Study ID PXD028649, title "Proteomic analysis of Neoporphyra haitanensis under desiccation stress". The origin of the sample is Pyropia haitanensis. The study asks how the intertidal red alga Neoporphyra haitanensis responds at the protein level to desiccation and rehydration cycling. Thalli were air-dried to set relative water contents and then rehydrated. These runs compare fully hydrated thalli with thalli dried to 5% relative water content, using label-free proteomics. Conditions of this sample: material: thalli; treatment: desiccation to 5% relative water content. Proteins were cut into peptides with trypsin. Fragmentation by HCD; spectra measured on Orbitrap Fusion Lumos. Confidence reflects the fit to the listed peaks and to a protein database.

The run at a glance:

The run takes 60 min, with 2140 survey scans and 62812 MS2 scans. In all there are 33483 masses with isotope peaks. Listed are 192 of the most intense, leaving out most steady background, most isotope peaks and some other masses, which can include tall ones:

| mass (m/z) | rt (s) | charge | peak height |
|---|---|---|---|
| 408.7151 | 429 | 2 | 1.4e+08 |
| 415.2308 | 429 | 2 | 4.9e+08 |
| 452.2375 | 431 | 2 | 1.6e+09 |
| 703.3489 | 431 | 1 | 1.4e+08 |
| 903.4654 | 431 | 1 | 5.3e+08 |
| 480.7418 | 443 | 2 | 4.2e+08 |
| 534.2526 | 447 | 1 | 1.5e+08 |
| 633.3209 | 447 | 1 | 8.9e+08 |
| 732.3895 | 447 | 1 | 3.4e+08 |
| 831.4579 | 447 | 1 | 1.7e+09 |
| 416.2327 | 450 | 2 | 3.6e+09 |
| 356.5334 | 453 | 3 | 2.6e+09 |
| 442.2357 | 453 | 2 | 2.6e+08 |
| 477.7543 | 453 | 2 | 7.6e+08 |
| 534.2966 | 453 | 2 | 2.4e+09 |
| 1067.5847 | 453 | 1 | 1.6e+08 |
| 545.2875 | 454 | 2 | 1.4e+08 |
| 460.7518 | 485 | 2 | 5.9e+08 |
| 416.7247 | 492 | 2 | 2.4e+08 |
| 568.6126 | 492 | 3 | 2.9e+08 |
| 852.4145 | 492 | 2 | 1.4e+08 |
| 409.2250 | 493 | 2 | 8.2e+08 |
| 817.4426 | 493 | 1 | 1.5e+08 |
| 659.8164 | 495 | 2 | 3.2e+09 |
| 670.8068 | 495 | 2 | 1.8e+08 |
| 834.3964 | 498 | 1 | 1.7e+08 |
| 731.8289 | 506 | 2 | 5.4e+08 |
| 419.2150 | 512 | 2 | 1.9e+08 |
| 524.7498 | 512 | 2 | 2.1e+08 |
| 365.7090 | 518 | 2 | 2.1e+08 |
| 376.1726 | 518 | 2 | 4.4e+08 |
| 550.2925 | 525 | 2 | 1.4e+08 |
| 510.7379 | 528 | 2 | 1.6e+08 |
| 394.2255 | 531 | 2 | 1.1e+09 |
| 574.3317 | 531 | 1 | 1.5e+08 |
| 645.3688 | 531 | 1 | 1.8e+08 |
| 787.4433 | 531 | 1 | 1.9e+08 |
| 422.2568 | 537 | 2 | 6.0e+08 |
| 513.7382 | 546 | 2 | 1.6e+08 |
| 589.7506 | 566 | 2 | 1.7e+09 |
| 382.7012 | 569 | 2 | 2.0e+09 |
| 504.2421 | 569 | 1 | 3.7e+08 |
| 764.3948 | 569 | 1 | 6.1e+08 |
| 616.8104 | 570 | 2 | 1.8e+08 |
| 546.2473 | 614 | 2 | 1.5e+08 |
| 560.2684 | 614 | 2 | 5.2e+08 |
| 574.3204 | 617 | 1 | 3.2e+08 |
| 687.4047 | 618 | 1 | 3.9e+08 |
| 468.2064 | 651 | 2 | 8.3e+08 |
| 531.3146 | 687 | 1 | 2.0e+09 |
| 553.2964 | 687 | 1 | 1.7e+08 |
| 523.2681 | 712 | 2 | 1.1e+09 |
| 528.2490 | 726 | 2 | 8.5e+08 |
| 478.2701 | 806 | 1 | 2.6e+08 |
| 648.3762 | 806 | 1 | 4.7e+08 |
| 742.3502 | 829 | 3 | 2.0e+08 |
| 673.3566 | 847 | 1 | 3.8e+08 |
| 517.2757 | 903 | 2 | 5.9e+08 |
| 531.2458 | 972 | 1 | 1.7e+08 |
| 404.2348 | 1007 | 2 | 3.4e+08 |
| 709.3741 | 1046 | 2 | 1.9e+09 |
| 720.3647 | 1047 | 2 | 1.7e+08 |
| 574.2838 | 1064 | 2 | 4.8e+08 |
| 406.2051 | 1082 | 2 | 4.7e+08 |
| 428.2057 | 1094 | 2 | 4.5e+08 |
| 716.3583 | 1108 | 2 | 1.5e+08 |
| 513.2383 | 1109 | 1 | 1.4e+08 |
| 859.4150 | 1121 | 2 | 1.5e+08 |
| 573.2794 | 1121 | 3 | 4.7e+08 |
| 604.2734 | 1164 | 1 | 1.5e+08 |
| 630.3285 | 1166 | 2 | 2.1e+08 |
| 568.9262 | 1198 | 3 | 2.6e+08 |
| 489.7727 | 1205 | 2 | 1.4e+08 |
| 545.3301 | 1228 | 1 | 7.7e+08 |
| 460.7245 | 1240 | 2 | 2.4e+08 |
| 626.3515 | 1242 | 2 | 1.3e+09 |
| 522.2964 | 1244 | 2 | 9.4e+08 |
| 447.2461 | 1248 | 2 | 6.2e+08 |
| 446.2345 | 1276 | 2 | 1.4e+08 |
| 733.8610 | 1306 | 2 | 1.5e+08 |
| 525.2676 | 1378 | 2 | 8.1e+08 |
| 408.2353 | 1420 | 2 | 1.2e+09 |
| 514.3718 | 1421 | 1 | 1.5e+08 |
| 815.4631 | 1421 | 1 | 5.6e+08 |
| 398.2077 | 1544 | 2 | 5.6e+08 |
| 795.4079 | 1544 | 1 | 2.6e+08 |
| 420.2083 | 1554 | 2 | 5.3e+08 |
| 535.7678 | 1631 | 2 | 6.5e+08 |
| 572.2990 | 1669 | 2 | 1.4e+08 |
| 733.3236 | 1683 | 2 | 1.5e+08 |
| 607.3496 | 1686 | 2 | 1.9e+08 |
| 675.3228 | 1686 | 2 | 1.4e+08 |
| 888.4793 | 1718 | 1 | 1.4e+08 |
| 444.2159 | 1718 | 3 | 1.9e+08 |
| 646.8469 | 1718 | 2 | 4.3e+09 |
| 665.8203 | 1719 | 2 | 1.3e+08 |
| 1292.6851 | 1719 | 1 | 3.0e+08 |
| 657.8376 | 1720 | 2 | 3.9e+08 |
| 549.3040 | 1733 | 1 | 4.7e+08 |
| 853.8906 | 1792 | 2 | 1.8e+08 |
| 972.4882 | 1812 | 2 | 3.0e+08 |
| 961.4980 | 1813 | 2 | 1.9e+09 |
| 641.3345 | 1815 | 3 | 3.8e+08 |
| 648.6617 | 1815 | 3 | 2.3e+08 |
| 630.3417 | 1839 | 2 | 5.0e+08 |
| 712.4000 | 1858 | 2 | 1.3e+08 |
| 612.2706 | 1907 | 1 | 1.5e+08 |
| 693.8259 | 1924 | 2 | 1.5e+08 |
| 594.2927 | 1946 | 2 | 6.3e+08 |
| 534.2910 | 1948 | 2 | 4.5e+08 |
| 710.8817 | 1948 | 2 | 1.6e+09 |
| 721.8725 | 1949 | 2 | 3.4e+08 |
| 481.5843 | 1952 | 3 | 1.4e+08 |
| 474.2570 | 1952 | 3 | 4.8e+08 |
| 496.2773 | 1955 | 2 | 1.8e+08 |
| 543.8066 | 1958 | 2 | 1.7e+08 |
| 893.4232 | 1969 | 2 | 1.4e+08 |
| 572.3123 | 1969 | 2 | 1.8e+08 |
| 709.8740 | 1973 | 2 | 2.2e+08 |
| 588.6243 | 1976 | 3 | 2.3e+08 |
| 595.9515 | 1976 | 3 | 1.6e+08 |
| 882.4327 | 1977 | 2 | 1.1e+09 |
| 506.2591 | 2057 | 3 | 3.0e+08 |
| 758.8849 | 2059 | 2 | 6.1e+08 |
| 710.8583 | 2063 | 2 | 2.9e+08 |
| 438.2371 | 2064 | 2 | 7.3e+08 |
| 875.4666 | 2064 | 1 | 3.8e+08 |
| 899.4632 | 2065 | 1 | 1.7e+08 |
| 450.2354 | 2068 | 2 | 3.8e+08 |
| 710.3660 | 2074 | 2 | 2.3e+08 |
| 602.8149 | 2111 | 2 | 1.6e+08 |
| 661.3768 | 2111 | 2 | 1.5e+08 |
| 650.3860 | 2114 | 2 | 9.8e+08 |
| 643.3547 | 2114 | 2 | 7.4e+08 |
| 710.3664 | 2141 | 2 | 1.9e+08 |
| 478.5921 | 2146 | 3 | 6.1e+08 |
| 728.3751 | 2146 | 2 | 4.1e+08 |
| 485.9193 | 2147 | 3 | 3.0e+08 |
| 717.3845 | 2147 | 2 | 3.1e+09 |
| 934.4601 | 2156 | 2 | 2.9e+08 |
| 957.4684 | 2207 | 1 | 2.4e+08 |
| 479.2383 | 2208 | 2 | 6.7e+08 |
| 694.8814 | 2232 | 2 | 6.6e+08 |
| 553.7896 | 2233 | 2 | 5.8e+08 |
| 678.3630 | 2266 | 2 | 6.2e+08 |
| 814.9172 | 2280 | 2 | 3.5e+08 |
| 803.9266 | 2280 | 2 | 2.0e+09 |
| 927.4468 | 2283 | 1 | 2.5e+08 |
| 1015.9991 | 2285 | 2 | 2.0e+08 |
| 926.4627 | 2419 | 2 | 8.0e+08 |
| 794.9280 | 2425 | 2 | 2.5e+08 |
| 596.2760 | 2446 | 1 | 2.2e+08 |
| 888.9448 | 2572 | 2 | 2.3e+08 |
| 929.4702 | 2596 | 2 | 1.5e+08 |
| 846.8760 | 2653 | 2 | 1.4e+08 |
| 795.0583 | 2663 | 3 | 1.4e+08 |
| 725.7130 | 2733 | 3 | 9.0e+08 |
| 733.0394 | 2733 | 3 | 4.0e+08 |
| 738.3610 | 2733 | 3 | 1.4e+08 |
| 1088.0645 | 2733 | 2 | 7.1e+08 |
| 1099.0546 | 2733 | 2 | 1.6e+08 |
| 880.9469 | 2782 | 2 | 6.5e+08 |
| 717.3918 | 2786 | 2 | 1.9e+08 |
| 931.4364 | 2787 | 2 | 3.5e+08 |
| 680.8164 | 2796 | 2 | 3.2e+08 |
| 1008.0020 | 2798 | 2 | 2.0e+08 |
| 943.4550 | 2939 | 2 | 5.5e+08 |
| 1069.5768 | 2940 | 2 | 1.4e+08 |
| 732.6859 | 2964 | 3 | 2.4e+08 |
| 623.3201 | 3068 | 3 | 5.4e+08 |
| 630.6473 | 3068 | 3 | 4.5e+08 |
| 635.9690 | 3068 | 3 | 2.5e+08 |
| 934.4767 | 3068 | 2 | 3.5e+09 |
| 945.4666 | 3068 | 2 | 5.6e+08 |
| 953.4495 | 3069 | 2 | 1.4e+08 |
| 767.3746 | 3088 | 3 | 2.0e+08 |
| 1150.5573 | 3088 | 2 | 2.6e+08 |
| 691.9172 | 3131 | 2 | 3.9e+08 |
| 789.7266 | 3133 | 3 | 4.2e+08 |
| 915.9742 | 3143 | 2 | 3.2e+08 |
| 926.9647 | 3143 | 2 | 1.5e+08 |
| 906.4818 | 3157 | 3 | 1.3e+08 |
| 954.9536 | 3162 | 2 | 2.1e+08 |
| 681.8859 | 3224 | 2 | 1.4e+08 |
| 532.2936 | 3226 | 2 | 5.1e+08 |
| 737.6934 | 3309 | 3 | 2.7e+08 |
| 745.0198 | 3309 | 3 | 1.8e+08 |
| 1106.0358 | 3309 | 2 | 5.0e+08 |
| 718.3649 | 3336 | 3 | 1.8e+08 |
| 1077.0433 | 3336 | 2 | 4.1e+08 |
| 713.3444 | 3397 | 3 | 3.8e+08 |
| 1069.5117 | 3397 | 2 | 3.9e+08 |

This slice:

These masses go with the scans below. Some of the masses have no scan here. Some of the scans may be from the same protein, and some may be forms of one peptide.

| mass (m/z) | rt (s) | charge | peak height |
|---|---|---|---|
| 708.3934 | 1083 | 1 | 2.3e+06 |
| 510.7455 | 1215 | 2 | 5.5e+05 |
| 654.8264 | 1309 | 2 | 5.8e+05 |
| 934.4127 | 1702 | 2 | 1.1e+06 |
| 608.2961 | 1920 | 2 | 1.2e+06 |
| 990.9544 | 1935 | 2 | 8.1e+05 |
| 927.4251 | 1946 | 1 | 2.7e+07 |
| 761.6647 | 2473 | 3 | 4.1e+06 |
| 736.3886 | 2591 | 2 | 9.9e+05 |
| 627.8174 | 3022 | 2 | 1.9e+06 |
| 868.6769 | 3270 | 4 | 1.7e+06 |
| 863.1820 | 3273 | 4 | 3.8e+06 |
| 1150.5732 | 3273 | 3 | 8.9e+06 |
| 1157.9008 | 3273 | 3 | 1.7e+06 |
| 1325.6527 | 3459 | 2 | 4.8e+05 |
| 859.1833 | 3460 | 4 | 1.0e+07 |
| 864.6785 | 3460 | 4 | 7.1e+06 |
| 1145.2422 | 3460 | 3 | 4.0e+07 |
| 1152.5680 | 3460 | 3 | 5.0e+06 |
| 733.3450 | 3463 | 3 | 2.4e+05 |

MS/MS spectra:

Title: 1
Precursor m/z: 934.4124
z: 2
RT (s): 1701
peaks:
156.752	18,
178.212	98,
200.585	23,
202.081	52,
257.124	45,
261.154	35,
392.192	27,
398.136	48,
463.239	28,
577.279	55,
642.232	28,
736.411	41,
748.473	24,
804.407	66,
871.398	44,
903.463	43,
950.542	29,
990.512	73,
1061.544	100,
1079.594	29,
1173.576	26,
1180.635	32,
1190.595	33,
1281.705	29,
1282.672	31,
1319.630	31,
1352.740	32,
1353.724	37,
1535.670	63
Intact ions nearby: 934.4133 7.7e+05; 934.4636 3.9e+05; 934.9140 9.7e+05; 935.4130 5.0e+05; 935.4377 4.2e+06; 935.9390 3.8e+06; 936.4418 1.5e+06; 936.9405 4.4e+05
Best candidate: SGGMSEEEASVNLNAMNK
Confidence: confident, 99%
Labelled peaks:
y2 261.15
y3 392.19
y4 463.24
y5 577.28
y7 804.41
y8 903.46
y9 990.51
y10 1061.54
y11 1190.60
y12 1319.63
b3 202.08
y11-17 1173.58

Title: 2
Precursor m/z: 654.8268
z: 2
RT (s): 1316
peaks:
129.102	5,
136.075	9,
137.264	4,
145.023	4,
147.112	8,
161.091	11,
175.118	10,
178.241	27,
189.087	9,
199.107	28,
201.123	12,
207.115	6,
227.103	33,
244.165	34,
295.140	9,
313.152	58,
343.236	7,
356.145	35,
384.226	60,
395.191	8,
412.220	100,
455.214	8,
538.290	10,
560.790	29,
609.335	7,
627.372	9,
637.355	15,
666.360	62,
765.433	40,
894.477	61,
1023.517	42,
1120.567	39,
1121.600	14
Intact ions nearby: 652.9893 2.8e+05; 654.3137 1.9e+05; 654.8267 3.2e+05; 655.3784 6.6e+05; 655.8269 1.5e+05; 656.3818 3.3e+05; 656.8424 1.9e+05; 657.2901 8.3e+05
Best candidate: TSPEQ(deam)VGAYTVR
Confidence: confident, 99%
Labelled peaks:
y1 175.12
y4 538.29
y5 609.34
y6 666.36
y7 765.43
y8 894.48
y9 1023.52
y10 1120.57
y10^2 560.79
b2 189.09
a2 161.09
int PE-28 199.11
int TV 201.12
int PE 227.10
int PEQ(deam) 356.15
int PEQ(deam)V 455.21
Imm-Y 136.08

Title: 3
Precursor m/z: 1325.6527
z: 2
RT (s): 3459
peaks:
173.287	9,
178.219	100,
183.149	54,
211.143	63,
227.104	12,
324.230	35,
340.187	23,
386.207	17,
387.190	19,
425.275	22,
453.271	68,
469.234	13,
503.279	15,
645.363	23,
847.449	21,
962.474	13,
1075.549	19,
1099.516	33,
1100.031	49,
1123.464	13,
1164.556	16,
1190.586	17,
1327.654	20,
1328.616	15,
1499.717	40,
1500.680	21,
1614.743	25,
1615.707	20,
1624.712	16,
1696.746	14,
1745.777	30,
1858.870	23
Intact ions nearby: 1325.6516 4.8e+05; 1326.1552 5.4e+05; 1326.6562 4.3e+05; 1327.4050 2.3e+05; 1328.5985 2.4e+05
Best candidate: PIIEPEILMDGDHDIDTTAAVQEK
Confidence: confident, 99%
Labelled peaks:
y4 503.28
y6 645.36
y8 847.45
y9 962.47
y10 1075.55
y11 1190.59
y12 1327.65
y14 1499.72
y15 1614.74
y16 1745.78
y17 1858.87
y20^2 1099.52
b2 211.14
b3 324.23
b4 453.27
y3-18 386.21
y3-17 387.19
a2 183.15
a4 425.28
int EP 227.10
int IEP 340.19

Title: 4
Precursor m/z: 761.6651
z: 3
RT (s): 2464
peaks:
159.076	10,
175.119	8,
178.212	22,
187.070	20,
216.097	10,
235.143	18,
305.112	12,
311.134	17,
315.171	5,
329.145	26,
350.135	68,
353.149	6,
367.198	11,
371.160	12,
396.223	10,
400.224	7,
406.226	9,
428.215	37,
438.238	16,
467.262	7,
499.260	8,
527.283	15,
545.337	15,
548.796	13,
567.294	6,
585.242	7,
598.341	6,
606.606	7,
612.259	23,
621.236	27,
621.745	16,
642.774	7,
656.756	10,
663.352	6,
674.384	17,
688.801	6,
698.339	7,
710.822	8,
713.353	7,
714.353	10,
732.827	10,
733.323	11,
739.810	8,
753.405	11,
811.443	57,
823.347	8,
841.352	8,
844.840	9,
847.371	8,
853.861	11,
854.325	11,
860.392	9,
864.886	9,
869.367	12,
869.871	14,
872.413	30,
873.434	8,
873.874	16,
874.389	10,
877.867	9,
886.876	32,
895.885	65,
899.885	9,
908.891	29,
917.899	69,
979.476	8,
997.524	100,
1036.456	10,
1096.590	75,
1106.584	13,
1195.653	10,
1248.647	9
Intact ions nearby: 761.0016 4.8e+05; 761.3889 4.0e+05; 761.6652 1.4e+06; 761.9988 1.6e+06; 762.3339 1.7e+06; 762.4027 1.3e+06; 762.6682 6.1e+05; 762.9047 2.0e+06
Best candidate: GEYVPGSEPTADAVGTFEAGYK, carrying a calcium ion in place of two protons (+37.947 Da) at an undetermined site
Confidence: possible, 40%
Labelled peaks:
y3 367.20
y4 438.24
y6 714.35
y8 872.41
y14^2 732.83
y17^2 869.37
y18^2 917.90
b2 187.07
b3 350.14
y18-18^2 908.89
a2 159.08
y14^2 M+1 733.32
y17^2 M+1 869.87

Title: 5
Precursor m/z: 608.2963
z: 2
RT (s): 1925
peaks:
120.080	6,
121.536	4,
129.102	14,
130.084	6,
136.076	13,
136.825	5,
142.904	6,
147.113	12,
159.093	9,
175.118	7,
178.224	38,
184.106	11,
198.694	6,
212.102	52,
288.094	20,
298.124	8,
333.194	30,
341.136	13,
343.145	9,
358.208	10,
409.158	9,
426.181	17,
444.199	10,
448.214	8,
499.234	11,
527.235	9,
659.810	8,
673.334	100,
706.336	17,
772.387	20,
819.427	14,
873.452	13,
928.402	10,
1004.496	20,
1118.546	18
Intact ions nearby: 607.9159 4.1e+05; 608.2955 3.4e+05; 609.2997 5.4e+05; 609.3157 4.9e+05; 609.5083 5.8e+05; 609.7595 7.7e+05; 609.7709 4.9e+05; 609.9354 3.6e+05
Best candidate: PNMTVPGADWK
Confidence: confident, 99%
Labelled peaks:
y1 147.11
y2 333.19
y3 448.21
y6 673.33
y7 772.39
y8 873.45
y9 1004.50
y10 1118.55
b2 212.10
b3 343.15
b4 444.20
y1-18 129.10
y1-17 130.08
b4-18 426.18
a2 184.11
Imm-W 159.09

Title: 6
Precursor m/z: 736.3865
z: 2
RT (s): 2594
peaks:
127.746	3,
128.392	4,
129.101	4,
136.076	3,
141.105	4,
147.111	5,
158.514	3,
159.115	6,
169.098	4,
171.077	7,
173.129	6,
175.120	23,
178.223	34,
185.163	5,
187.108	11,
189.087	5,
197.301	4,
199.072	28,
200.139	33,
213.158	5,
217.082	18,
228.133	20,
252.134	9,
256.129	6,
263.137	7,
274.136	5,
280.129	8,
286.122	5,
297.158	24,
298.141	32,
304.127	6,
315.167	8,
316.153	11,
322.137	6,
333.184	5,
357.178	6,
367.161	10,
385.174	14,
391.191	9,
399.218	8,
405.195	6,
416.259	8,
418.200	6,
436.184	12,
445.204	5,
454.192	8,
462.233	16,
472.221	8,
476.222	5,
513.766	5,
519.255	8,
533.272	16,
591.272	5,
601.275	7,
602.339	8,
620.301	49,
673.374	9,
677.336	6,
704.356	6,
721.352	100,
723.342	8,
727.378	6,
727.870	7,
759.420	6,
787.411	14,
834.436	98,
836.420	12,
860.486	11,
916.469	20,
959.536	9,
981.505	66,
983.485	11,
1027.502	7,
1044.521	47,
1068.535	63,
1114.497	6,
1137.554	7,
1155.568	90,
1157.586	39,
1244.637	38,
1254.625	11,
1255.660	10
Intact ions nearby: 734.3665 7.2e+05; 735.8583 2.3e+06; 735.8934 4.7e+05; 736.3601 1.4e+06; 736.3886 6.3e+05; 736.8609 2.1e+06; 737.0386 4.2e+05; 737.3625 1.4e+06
Best candidate: NLSIQENAWGLAR
Confidence: confident, 99%
Labelled peaks:
y1 175.12
y4 416.26
y5 602.34
y6 673.37
y7 787.41
y8 916.47
y9 1044.52
y10 1157.59
y11 1244.64
b2 228.13
b3 315.17
y9-17 1027.50
y9-18^2 513.77
b3-18 297.16
b3-17 298.14
a2 200.14
p-18^2 727.38
p-17^2 727.87

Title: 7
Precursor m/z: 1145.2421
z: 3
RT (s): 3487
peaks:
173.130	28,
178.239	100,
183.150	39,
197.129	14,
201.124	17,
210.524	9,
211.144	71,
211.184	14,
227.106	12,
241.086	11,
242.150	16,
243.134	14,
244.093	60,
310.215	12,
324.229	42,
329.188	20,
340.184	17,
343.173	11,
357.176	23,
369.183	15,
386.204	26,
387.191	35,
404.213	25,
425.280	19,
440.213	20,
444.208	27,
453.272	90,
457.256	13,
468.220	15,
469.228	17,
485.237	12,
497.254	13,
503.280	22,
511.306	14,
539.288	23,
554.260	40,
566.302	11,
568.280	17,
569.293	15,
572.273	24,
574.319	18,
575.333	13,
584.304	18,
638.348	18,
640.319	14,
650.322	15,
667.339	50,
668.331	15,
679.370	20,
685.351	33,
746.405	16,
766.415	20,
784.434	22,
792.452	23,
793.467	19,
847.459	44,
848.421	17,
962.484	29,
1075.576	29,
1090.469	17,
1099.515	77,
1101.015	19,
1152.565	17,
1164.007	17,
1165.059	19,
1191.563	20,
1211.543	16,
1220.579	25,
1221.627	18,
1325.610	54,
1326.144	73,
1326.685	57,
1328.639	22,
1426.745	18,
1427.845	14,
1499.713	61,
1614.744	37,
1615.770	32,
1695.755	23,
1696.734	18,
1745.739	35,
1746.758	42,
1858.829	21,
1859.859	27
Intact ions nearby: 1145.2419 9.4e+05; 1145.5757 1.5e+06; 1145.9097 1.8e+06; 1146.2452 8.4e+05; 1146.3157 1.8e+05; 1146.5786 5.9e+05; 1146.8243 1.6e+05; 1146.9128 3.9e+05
Compared with scan 3, the neutral mass is about 783.41 Da heavier. Shared peaks include scan 3's y4, y8, y9, y14, y15 and y20^2.
Best candidate: TVQDAGLVPIIEPEILMDGDHDIDTTAAVQEK
Confidence: confident, 99%
Labelled peaks:
y3 404.21
y4 503.28
y5 574.32
y7 746.41
y8 847.46
y9 962.48
y10 1075.58
y14 1499.71
y15 1614.74
y16 1745.74
y17 1858.83
y20^2 1099.52
y22^2 1220.58
b2 201.12
b3 329.19
b4 444.21
b6 572.27
b7 685.35
b8 784.43
y3-18 386.20
y3-17 387.19
b6-18 554.26
b7-18 667.34
b7-17 668.33
b8-18 766.42
a2 173.13
int AGL 242.15
int DAG 244.09
int LVP 310.22
int PII 324.23
int VQE 357.18
int PIIE 453.27
int IEPE 469.23
int PIIEPE 679.37

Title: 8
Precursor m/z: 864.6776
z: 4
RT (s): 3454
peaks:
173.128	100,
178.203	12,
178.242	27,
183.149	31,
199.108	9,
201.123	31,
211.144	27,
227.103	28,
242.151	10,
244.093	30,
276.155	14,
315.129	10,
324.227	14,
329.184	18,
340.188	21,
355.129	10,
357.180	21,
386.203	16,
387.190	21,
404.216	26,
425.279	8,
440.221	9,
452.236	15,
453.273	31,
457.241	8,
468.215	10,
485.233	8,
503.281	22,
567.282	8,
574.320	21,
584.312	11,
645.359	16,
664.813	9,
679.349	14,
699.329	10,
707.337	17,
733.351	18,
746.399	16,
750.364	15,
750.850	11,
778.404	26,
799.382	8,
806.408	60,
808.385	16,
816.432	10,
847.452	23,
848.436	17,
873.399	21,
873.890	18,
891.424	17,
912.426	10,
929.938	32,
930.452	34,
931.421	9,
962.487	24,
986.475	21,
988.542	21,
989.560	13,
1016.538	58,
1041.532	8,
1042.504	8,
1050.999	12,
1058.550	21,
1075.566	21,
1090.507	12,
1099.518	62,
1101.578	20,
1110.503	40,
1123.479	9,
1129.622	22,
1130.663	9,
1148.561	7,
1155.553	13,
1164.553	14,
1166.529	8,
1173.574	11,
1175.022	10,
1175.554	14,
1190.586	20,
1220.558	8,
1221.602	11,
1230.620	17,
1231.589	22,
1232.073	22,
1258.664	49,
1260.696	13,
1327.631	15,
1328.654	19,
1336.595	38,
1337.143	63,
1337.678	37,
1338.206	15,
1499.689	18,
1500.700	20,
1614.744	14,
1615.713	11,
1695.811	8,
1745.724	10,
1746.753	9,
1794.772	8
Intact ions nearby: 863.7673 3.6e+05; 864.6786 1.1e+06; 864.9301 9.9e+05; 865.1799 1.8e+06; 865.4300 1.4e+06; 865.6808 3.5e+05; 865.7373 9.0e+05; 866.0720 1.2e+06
Compared with scan 7, this peptide measures about 21.98 Da heavier. Shared peaks include that scan's y7, y8, y9, y10, y14, y15, y20^2 and y22^2. Shifted by that mass: that scan's b7 to 707.34, b8 to 806.41.
Best candidate: TVQDAGLVPIIEPEILMDGDHDIDTTAAVQEK + a sodium ion in place of a proton (+21.982 Da) (site open)
Confidence: probable, 90%
Labelled peaks:
y2 276.16
y3 404.22
y4 503.28
y5 574.32
y6 645.36
y7 746.40
y8 847.45
y9 962.49
y10 1075.57
y11 1190.59
y12 1327.63
y14 1499.69
y14^2 750.36
y15 1614.74
y16^2 873.40
y17^2 929.94
y18^2 986.48
y19^2 1051.00
y20^2 1099.52
y20^3 733.35
y22^2 1220.56
b2 201.12
b3 329.18
b7 707.34
b8 806.41
b10 1016.54
b11 1129.62
b12 1258.66
y3-18 386.20
y3-17 387.19
y10-17 1058.55
y11-17 1173.57
y20-18^2 1090.51
a2 173.13
a8 778.40
a10 988.54
int PI-28 183.15
int EP-28 199.11
int PI 211.14
int EP 227.10
int AGL 242.15
int PII 324.23
int IEP 340.19
int VQE 357.18
int PIIE 453.27
int PEILM 584.31
y14 M+1 1500.70

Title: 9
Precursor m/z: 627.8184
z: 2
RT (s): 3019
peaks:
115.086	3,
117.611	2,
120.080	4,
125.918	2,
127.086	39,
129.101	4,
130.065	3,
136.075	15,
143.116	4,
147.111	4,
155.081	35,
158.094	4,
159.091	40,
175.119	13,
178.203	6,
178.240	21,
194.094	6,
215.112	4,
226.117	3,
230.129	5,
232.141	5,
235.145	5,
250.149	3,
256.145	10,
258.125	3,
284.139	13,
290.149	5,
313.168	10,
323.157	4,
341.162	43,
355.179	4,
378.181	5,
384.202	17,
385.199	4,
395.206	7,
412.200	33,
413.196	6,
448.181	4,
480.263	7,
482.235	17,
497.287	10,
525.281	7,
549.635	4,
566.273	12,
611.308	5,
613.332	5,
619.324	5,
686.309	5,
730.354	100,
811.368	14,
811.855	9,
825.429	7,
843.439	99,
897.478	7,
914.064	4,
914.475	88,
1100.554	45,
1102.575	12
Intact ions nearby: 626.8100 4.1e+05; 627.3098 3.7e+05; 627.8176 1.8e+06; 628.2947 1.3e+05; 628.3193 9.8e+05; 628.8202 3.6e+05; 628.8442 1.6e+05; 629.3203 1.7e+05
Best candidate: GPWALTFSYGR
Confidence: confident, 99%
Labelled peaks:
y1 175.12
y2 232.14
y3 395.21
y4 482.24
y6 730.35
y7 843.44
y8 914.48
y9 1100.55
b2 155.08
b3 341.16
b4 412.20
b5 525.28
y1-17 158.09
y2-17 215.11
y3-17 378.18
y7-18 825.43
a2 127.09
a3 313.17
a4 384.20
a5 497.29
int WA-28 230.13
int PW-28 256.15
int WA 258.13
int PW 284.14
int PWA 355.18
Imm-F 120.08
Imm-Y 136.08
Imm-W 159.09

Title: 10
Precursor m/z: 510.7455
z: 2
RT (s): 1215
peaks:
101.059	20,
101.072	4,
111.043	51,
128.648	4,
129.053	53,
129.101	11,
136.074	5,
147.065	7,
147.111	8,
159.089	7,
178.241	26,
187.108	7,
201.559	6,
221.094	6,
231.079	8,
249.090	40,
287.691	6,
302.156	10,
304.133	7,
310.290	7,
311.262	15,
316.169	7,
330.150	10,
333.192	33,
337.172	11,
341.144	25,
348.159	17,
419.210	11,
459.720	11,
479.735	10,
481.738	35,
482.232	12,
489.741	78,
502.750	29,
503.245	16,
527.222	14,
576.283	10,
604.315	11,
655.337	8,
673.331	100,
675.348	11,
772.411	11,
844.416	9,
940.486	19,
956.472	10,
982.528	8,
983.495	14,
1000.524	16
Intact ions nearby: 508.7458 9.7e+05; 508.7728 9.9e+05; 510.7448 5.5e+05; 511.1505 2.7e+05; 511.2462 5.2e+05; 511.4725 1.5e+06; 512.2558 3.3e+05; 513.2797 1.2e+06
Relative to scan 5, this peptide measures about 195.10 Da lighter. Recurring here: scan 5's y1, y2 and y6. Moved by the same mass: that scan's b4 to 249.09 (b2 here).
Best candidate: M(ox)TVPGADWK
Confidence: confident, 99%
Labelled peaks:
y1 147.11
y2 333.19
y5 576.28
y6 673.33
y6^2 337.17
y7 772.41
b2 249.09
b3 348.16
y1-18 129.10
y2-17 316.17
b2-18 231.08
b3-18 330.15
a2 221.09
int PGAD 341.14
int PGADW 527.22

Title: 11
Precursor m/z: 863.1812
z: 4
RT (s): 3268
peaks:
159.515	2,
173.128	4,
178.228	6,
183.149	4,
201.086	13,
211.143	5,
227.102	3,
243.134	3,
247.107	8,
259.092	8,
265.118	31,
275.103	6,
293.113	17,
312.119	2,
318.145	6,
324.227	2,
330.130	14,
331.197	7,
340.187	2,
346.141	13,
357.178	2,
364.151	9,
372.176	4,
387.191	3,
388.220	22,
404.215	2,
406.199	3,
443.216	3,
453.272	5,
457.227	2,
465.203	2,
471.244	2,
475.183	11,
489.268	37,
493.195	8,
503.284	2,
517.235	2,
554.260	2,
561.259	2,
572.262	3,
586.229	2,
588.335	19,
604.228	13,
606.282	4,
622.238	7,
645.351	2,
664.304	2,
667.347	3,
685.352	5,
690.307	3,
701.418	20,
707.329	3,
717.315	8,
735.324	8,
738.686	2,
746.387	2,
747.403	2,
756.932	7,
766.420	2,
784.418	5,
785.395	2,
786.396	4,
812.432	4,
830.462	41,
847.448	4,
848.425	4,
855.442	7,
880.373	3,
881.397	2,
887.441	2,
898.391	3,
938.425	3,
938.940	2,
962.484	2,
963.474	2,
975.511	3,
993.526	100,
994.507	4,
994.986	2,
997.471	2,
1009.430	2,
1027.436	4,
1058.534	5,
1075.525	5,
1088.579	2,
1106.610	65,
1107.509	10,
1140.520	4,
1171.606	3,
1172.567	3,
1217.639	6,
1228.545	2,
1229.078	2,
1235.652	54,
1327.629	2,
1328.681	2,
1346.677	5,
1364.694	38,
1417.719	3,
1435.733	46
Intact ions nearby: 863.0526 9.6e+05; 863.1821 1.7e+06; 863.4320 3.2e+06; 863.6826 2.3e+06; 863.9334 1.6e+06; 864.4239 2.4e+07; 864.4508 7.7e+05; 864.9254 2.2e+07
Against scan 7, the neutral mass is about 15.99 Da heavier. Recurring here: that scan's b6, b7, b8, y3, y4, y8 and y9. Shifted by that mass, divided by the ion's charge: scan 7's y20^2 to 1107.51.
Best candidate: TVQDAGLVPIIEPEILM(ox)DGDHDIDTTAAVQEK
Confidence: probable, 90%
Labelled peaks:
y3 404.22
y4 503.28
y6 645.35
y8 847.45
y9 962.48
y12 1327.63
y12^3 443.22
y16^2 881.40
y20^2 1107.51
y20^3 738.69
b6 572.26
b7 685.35
b8 784.42
y3-17 387.19
y10-17 1058.53
y11-18 1172.57
b6-18 554.26
b7-18 667.35
b8-18 766.42
a2 173.13

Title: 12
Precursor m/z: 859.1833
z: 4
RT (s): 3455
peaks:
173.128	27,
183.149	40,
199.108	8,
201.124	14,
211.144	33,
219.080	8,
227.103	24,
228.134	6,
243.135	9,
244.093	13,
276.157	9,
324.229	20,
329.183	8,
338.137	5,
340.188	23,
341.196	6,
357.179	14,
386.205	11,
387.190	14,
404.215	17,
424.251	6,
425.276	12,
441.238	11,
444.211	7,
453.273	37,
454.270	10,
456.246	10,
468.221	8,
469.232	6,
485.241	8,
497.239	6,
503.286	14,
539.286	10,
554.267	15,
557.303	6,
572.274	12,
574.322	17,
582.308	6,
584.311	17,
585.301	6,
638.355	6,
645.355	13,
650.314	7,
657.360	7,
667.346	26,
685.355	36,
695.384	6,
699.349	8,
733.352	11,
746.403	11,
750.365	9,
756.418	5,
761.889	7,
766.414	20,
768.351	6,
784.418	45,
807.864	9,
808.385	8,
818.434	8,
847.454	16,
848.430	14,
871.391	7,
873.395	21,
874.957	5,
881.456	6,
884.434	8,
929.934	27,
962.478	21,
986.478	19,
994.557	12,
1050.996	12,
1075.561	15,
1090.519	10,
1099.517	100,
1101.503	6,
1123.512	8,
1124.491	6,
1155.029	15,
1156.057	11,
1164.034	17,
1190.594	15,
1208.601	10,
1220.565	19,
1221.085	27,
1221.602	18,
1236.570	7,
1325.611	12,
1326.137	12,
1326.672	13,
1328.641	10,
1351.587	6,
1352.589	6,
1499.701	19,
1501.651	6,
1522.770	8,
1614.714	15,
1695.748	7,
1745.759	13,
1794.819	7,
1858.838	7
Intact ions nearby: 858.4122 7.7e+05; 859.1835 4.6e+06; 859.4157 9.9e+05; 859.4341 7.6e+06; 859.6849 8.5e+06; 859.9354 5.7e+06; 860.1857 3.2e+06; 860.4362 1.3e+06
Same neutral mass as scan 7, in a different charge state. The peaks in common include scan 7's y9, y10, y14, y15, y16, y17, y20^2 and y22^2.
Best candidate: TVQDAGLVPIIEPEILMDGDHDIDTTAAVQEK
Confidence: confident, 99%
Labelled peaks:
y2 276.16
y3 404.22
y4 503.29
y5 574.32
y6 645.36
y7 746.40
y8 847.45
y9 962.48
y10 1075.56
y11 1190.59
y14 1499.70
y14^2 750.37
y15 1614.71
y15^2 807.86
y16 1745.76
y16^2 873.40
y17 1858.84
y17^2 929.93
y18^2 986.48
y19^2 1051.00
y20^2 1099.52
y20^3 733.35
y21^2 1164.03
y22^2 1220.57
b2 201.12
b3 329.18
b4 444.21
b6 572.27
b7 685.36
b8 784.42
b9 881.46
b10 994.56
y3-18 386.21
y3-17 387.19
y5-17 557.30
y20-18^2 1090.52
y21-18^2 1155.03
b5-18 497.24
b6-18 554.27
b7-18 667.35
b8-18 766.41
a2 173.13
a7 657.36
int PI-28 183.15
int EP-28 199.11
int PI 211.14
int EP 227.10
int VQ 228.13
int IE 243.14
int QD 244.09
int PII 324.23
int IEP 340.19
int VQE 357.18
int PIIE 453.27
int IEPE 469.23
int PEILM 584.31

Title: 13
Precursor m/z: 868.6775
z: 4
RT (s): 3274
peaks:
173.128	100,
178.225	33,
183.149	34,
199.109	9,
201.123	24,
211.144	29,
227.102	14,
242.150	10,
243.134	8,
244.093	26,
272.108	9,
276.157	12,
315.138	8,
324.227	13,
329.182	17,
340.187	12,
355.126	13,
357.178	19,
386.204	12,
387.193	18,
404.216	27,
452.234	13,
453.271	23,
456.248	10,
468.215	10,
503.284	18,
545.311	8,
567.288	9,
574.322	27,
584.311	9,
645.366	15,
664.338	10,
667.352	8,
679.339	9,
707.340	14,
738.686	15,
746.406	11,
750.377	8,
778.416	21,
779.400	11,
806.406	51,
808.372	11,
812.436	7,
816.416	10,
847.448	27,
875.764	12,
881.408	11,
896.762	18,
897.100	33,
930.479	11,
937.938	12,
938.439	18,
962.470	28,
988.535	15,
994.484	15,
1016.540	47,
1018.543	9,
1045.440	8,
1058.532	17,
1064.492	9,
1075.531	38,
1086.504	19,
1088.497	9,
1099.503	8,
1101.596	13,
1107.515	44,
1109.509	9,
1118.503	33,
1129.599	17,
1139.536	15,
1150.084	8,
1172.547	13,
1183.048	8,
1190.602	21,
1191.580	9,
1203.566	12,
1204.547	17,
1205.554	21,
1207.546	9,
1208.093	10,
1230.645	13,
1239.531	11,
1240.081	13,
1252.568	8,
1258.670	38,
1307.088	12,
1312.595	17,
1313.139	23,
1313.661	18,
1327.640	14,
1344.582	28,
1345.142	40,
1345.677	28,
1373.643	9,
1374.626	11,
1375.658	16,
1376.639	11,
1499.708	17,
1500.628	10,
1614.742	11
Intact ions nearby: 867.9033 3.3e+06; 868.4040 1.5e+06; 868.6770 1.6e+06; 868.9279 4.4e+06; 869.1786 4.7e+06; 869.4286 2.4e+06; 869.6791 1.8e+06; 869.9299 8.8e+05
Compared with scan 8, the neutral mass is about 16.00 Da heavier. Recurring here: scan 8's y6, y7, y8, y9, y11, y12, y14 and y15. Moved by the same mass, divided by the ion's charge: that scan's y17^2 to 937.94, y18^2 to 994.48, y20^2 to 1107.52, y20^3 to 738.69.
Best candidate: TVQDAGLVPIIEPEILM(ox)DGDHDIDTTAAVQEK, carrying a sodium ion in place of a proton (+21.982 Da) at an undetermined site
Confidence: probable, 90%
Labelled peaks:
y2 276.16
y3 404.22
y4 503.28
y5 574.32
y6 645.37
y7 746.41
y8 847.45
y9 962.47
y11 1190.60
y12 1327.64
y12^2 664.34
y14 1499.71
y15 1614.74
y17^2 937.94
y18^2 994.48
y20^2 1107.52
y20^3 738.69
b2 201.12
b3 329.18
b7 707.34
b8 806.41
b10 1016.54
b12 1258.67
b24^2 1313.14
y3-18 386.20
y3-17 387.19
y10-17 1058.53
a2 173.13
a7 679.34
a8 778.42
int AGL 242.15
int PII 324.23
int IEP 340.19
int VQE 357.18
int PIIE 453.27
y17^2 M+1 938.44

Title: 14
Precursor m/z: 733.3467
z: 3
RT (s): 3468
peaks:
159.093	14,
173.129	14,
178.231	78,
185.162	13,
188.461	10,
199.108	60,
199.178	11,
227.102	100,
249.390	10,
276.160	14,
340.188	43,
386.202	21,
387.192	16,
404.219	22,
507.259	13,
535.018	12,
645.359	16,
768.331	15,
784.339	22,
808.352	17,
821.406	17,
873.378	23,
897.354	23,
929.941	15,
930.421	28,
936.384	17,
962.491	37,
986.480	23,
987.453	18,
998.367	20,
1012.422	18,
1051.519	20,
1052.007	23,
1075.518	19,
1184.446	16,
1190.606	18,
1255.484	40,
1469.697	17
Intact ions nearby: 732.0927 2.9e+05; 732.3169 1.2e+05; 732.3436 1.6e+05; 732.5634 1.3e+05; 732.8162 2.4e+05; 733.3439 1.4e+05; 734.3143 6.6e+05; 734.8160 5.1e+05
Compared with scan 3, this peptide measures about 452.27 Da lighter. The peaks in common include that scan's y6, y9 and y11. Shifted by that mass, divided by the ion's charge: that scan's y20^2 to 873.38 (y16^2 here).
Best candidate: PEILMDGDHDIDTTAAVQEK
Confidence: probable, 90%
Labelled peaks:
y2 276.16
y3 404.22
y6 645.36
y9 962.49
y11 1190.61
y16^2 873.38
y17^2 929.94
y18^2 986.48
b2 227.10
b3 340.19
y3-18 386.20
y3-17 387.19
b14-18^2 768.33
a2 199.11

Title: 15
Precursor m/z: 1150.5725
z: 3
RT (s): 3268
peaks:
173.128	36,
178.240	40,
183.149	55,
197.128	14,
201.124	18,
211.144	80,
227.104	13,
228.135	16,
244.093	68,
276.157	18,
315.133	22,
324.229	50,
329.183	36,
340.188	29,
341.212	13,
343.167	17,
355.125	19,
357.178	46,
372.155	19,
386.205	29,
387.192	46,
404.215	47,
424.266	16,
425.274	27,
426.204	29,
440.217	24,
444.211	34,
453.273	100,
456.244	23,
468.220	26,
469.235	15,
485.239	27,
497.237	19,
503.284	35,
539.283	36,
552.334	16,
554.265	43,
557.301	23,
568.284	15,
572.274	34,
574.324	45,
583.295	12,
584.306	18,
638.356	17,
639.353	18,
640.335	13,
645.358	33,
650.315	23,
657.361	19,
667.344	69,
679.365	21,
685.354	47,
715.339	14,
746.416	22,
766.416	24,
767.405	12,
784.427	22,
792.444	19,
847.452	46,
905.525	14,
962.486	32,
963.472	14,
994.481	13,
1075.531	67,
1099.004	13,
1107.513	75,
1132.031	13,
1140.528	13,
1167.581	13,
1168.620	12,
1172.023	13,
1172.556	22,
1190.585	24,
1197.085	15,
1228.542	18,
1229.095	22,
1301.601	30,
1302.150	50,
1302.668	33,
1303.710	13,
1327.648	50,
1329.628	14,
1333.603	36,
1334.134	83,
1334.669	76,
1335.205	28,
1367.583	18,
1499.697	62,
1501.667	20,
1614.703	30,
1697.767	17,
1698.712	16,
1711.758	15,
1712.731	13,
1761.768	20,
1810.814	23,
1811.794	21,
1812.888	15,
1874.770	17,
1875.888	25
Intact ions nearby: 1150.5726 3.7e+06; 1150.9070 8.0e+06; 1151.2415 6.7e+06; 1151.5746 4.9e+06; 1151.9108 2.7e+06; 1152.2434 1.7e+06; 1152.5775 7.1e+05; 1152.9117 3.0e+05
Same neutral mass as scan 11, at another charge and at about the same time. Shared peaks include that scan's b8, y3, y4, y6, y8, y9, y12 and y20^2.
Best candidate: TVQDAGLVPIIEPEILM(ox)DGDHDIDTTAAVQEK
Confidence: confident, 99%
Labelled peaks:
y2 276.16
y3 404.22
y4 503.28
y5 574.32
y6 645.36
y7 746.42
y8 847.45
y9 962.49
y11 1190.59
y12 1327.65
y14 1499.70
y15 1614.70
y16 1761.77
y18^2 994.48
y20^2 1107.51
y21^2 1172.02
b2 201.12
b3 329.18
b4 444.21
b6 572.27
b7 685.35
b8 784.43
b24^2 1302.15
y3-18 386.21
y3-17 387.19
y5-17 557.30
y11-18 1172.56
y16-64 1697.77
y20-17^2 1099.00
b4-18 426.20
b5-18 497.24
b6-18 554.27
b7-18 667.34
b8-18 766.42
b8-17 767.41
a2 173.13
a7 657.36
int PI-28 183.15
int VP 197.13
int PI 211.14
int EP 227.10
int VQ 228.14
int QD 244.09
int QDA 315.13
int PII 324.23
int IEP 340.19
int VQE 357.18
int QDAG 372.16
int PIIE 453.27
int PIIEPE 679.37
int PEILM(ox)D 715.34

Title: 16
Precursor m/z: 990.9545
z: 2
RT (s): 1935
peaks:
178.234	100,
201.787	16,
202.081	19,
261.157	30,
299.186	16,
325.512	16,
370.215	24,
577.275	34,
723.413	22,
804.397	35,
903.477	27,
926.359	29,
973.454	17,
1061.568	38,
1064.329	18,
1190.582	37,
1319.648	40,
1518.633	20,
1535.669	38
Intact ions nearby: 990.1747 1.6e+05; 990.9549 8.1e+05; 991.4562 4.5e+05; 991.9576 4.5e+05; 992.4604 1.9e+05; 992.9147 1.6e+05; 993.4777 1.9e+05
Compared with scan 1, this peptide measures about 113.08 Da heavier. Shared peaks include that scan's y2, y5, y7, y8, y11 and y12.
Best candidate: LSGGMSEEEASVNLNAMNK
Confidence: probable, 90%
Labelled peaks:
y2 261.16
y5 577.28
y7 804.40
y8 903.48
y11 1190.58
y12 1319.65
int SGG 202.08

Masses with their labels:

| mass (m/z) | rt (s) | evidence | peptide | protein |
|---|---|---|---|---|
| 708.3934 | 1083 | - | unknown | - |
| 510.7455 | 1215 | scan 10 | M(ox)TVPGADWK | Uncharacterized protein (A0ACC3BV45) |
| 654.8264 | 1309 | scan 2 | TSPEQ(deam)VGAYTVR | Uncharacterized protein (A0ACC3BV45) |
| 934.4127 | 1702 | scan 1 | SGGMSEEEASVNLNAMNK | Uncharacterized protein (A0ACC3BV45) |
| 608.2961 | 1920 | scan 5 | PNMTVPGADWK | Uncharacterized protein (A0ACC3BV45) |
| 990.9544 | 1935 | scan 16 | LSGGMSEEEASVNLNAMNK | Uncharacterized protein (A0ACC3BV45) |
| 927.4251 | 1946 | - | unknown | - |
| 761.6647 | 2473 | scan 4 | GEYVPGSEPTADAVGTFEAGYK plus a calcium ion in place of two protons (+37.947 Da), site not determined (only a guess) | Uncharacterized protein (A0ACC3BV45), if the peptide is right |
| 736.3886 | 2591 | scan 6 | NLSIQENAWGLAR | Uncharacterized protein (A0ACC3BV45) |
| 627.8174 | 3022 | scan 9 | GPWALTFSYGR | Uncharacterized protein (A0ACC3BV45) |
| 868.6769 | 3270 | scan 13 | TVQDAGLVPIIEPEILM(ox)DGDHDIDTTAAVQEK plus a sodium ion in place of a proton (+21.982 Da), site not determined | Uncharacterized protein (A0ACC3BV45) |
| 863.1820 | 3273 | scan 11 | TVQDAGLVPIIEPEILM(ox)DGDHDIDTTAAVQEK | Uncharacterized protein (A0ACC3BV45) |
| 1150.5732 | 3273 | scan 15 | TVQDAGLVPIIEPEILM(ox)DGDHDIDTTAAVQEK | Uncharacterized protein (A0ACC3BV45) |
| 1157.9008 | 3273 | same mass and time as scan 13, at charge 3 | TVQDAGLVPIIEPEILM(ox)DGDHDIDTTAAVQEK + a sodium ion in place of a proton (+21.982 Da) (site open) | Uncharacterized protein (A0ACC3BV45) |
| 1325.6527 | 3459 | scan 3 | PIIEPEILMDGDHDIDTTAAVQEK | Uncharacterized protein (A0ACC3BV45) |
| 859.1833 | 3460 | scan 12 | TVQDAGLVPIIEPEILMDGDHDIDTTAAVQEK | Uncharacterized protein (A0ACC3BV45) |
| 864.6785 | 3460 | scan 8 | TVQDAGLVPIIEPEILMDGDHDIDTTAAVQEK with a sodium ion in place of a proton (+21.982 Da); the site is not settled | Uncharacterized protein (A0ACC3BV45) |
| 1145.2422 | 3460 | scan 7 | TVQDAGLVPIIEPEILMDGDHDIDTTAAVQEK | Uncharacterized protein (A0ACC3BV45) |
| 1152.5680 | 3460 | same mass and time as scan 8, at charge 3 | TVQDAGLVPIIEPEILMDGDHDIDTTAAVQEK, carrying a sodium ion in place of a proton (+21.982 Da) at an undetermined site | Uncharacterized protein (A0ACC3BV45) |
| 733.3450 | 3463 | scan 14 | PEILMDGDHDIDTTAAVQEK | Uncharacterized protein (A0ACC3BV45) |

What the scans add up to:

- Scans 1, 2, 3, 5, 6, 7, 8, 9, 10, 11, 12, 13, 14, 15 and 16: 10 peptides of Uncharacterized protein (I4F81_004202, A0ACC3BV45, Pyropia yezoensis). These scans cover residues 211-223, 227-258, 281-291, 294-305, 321-339 and 344-354 of its 413 residues. Scan 4 may belong here too.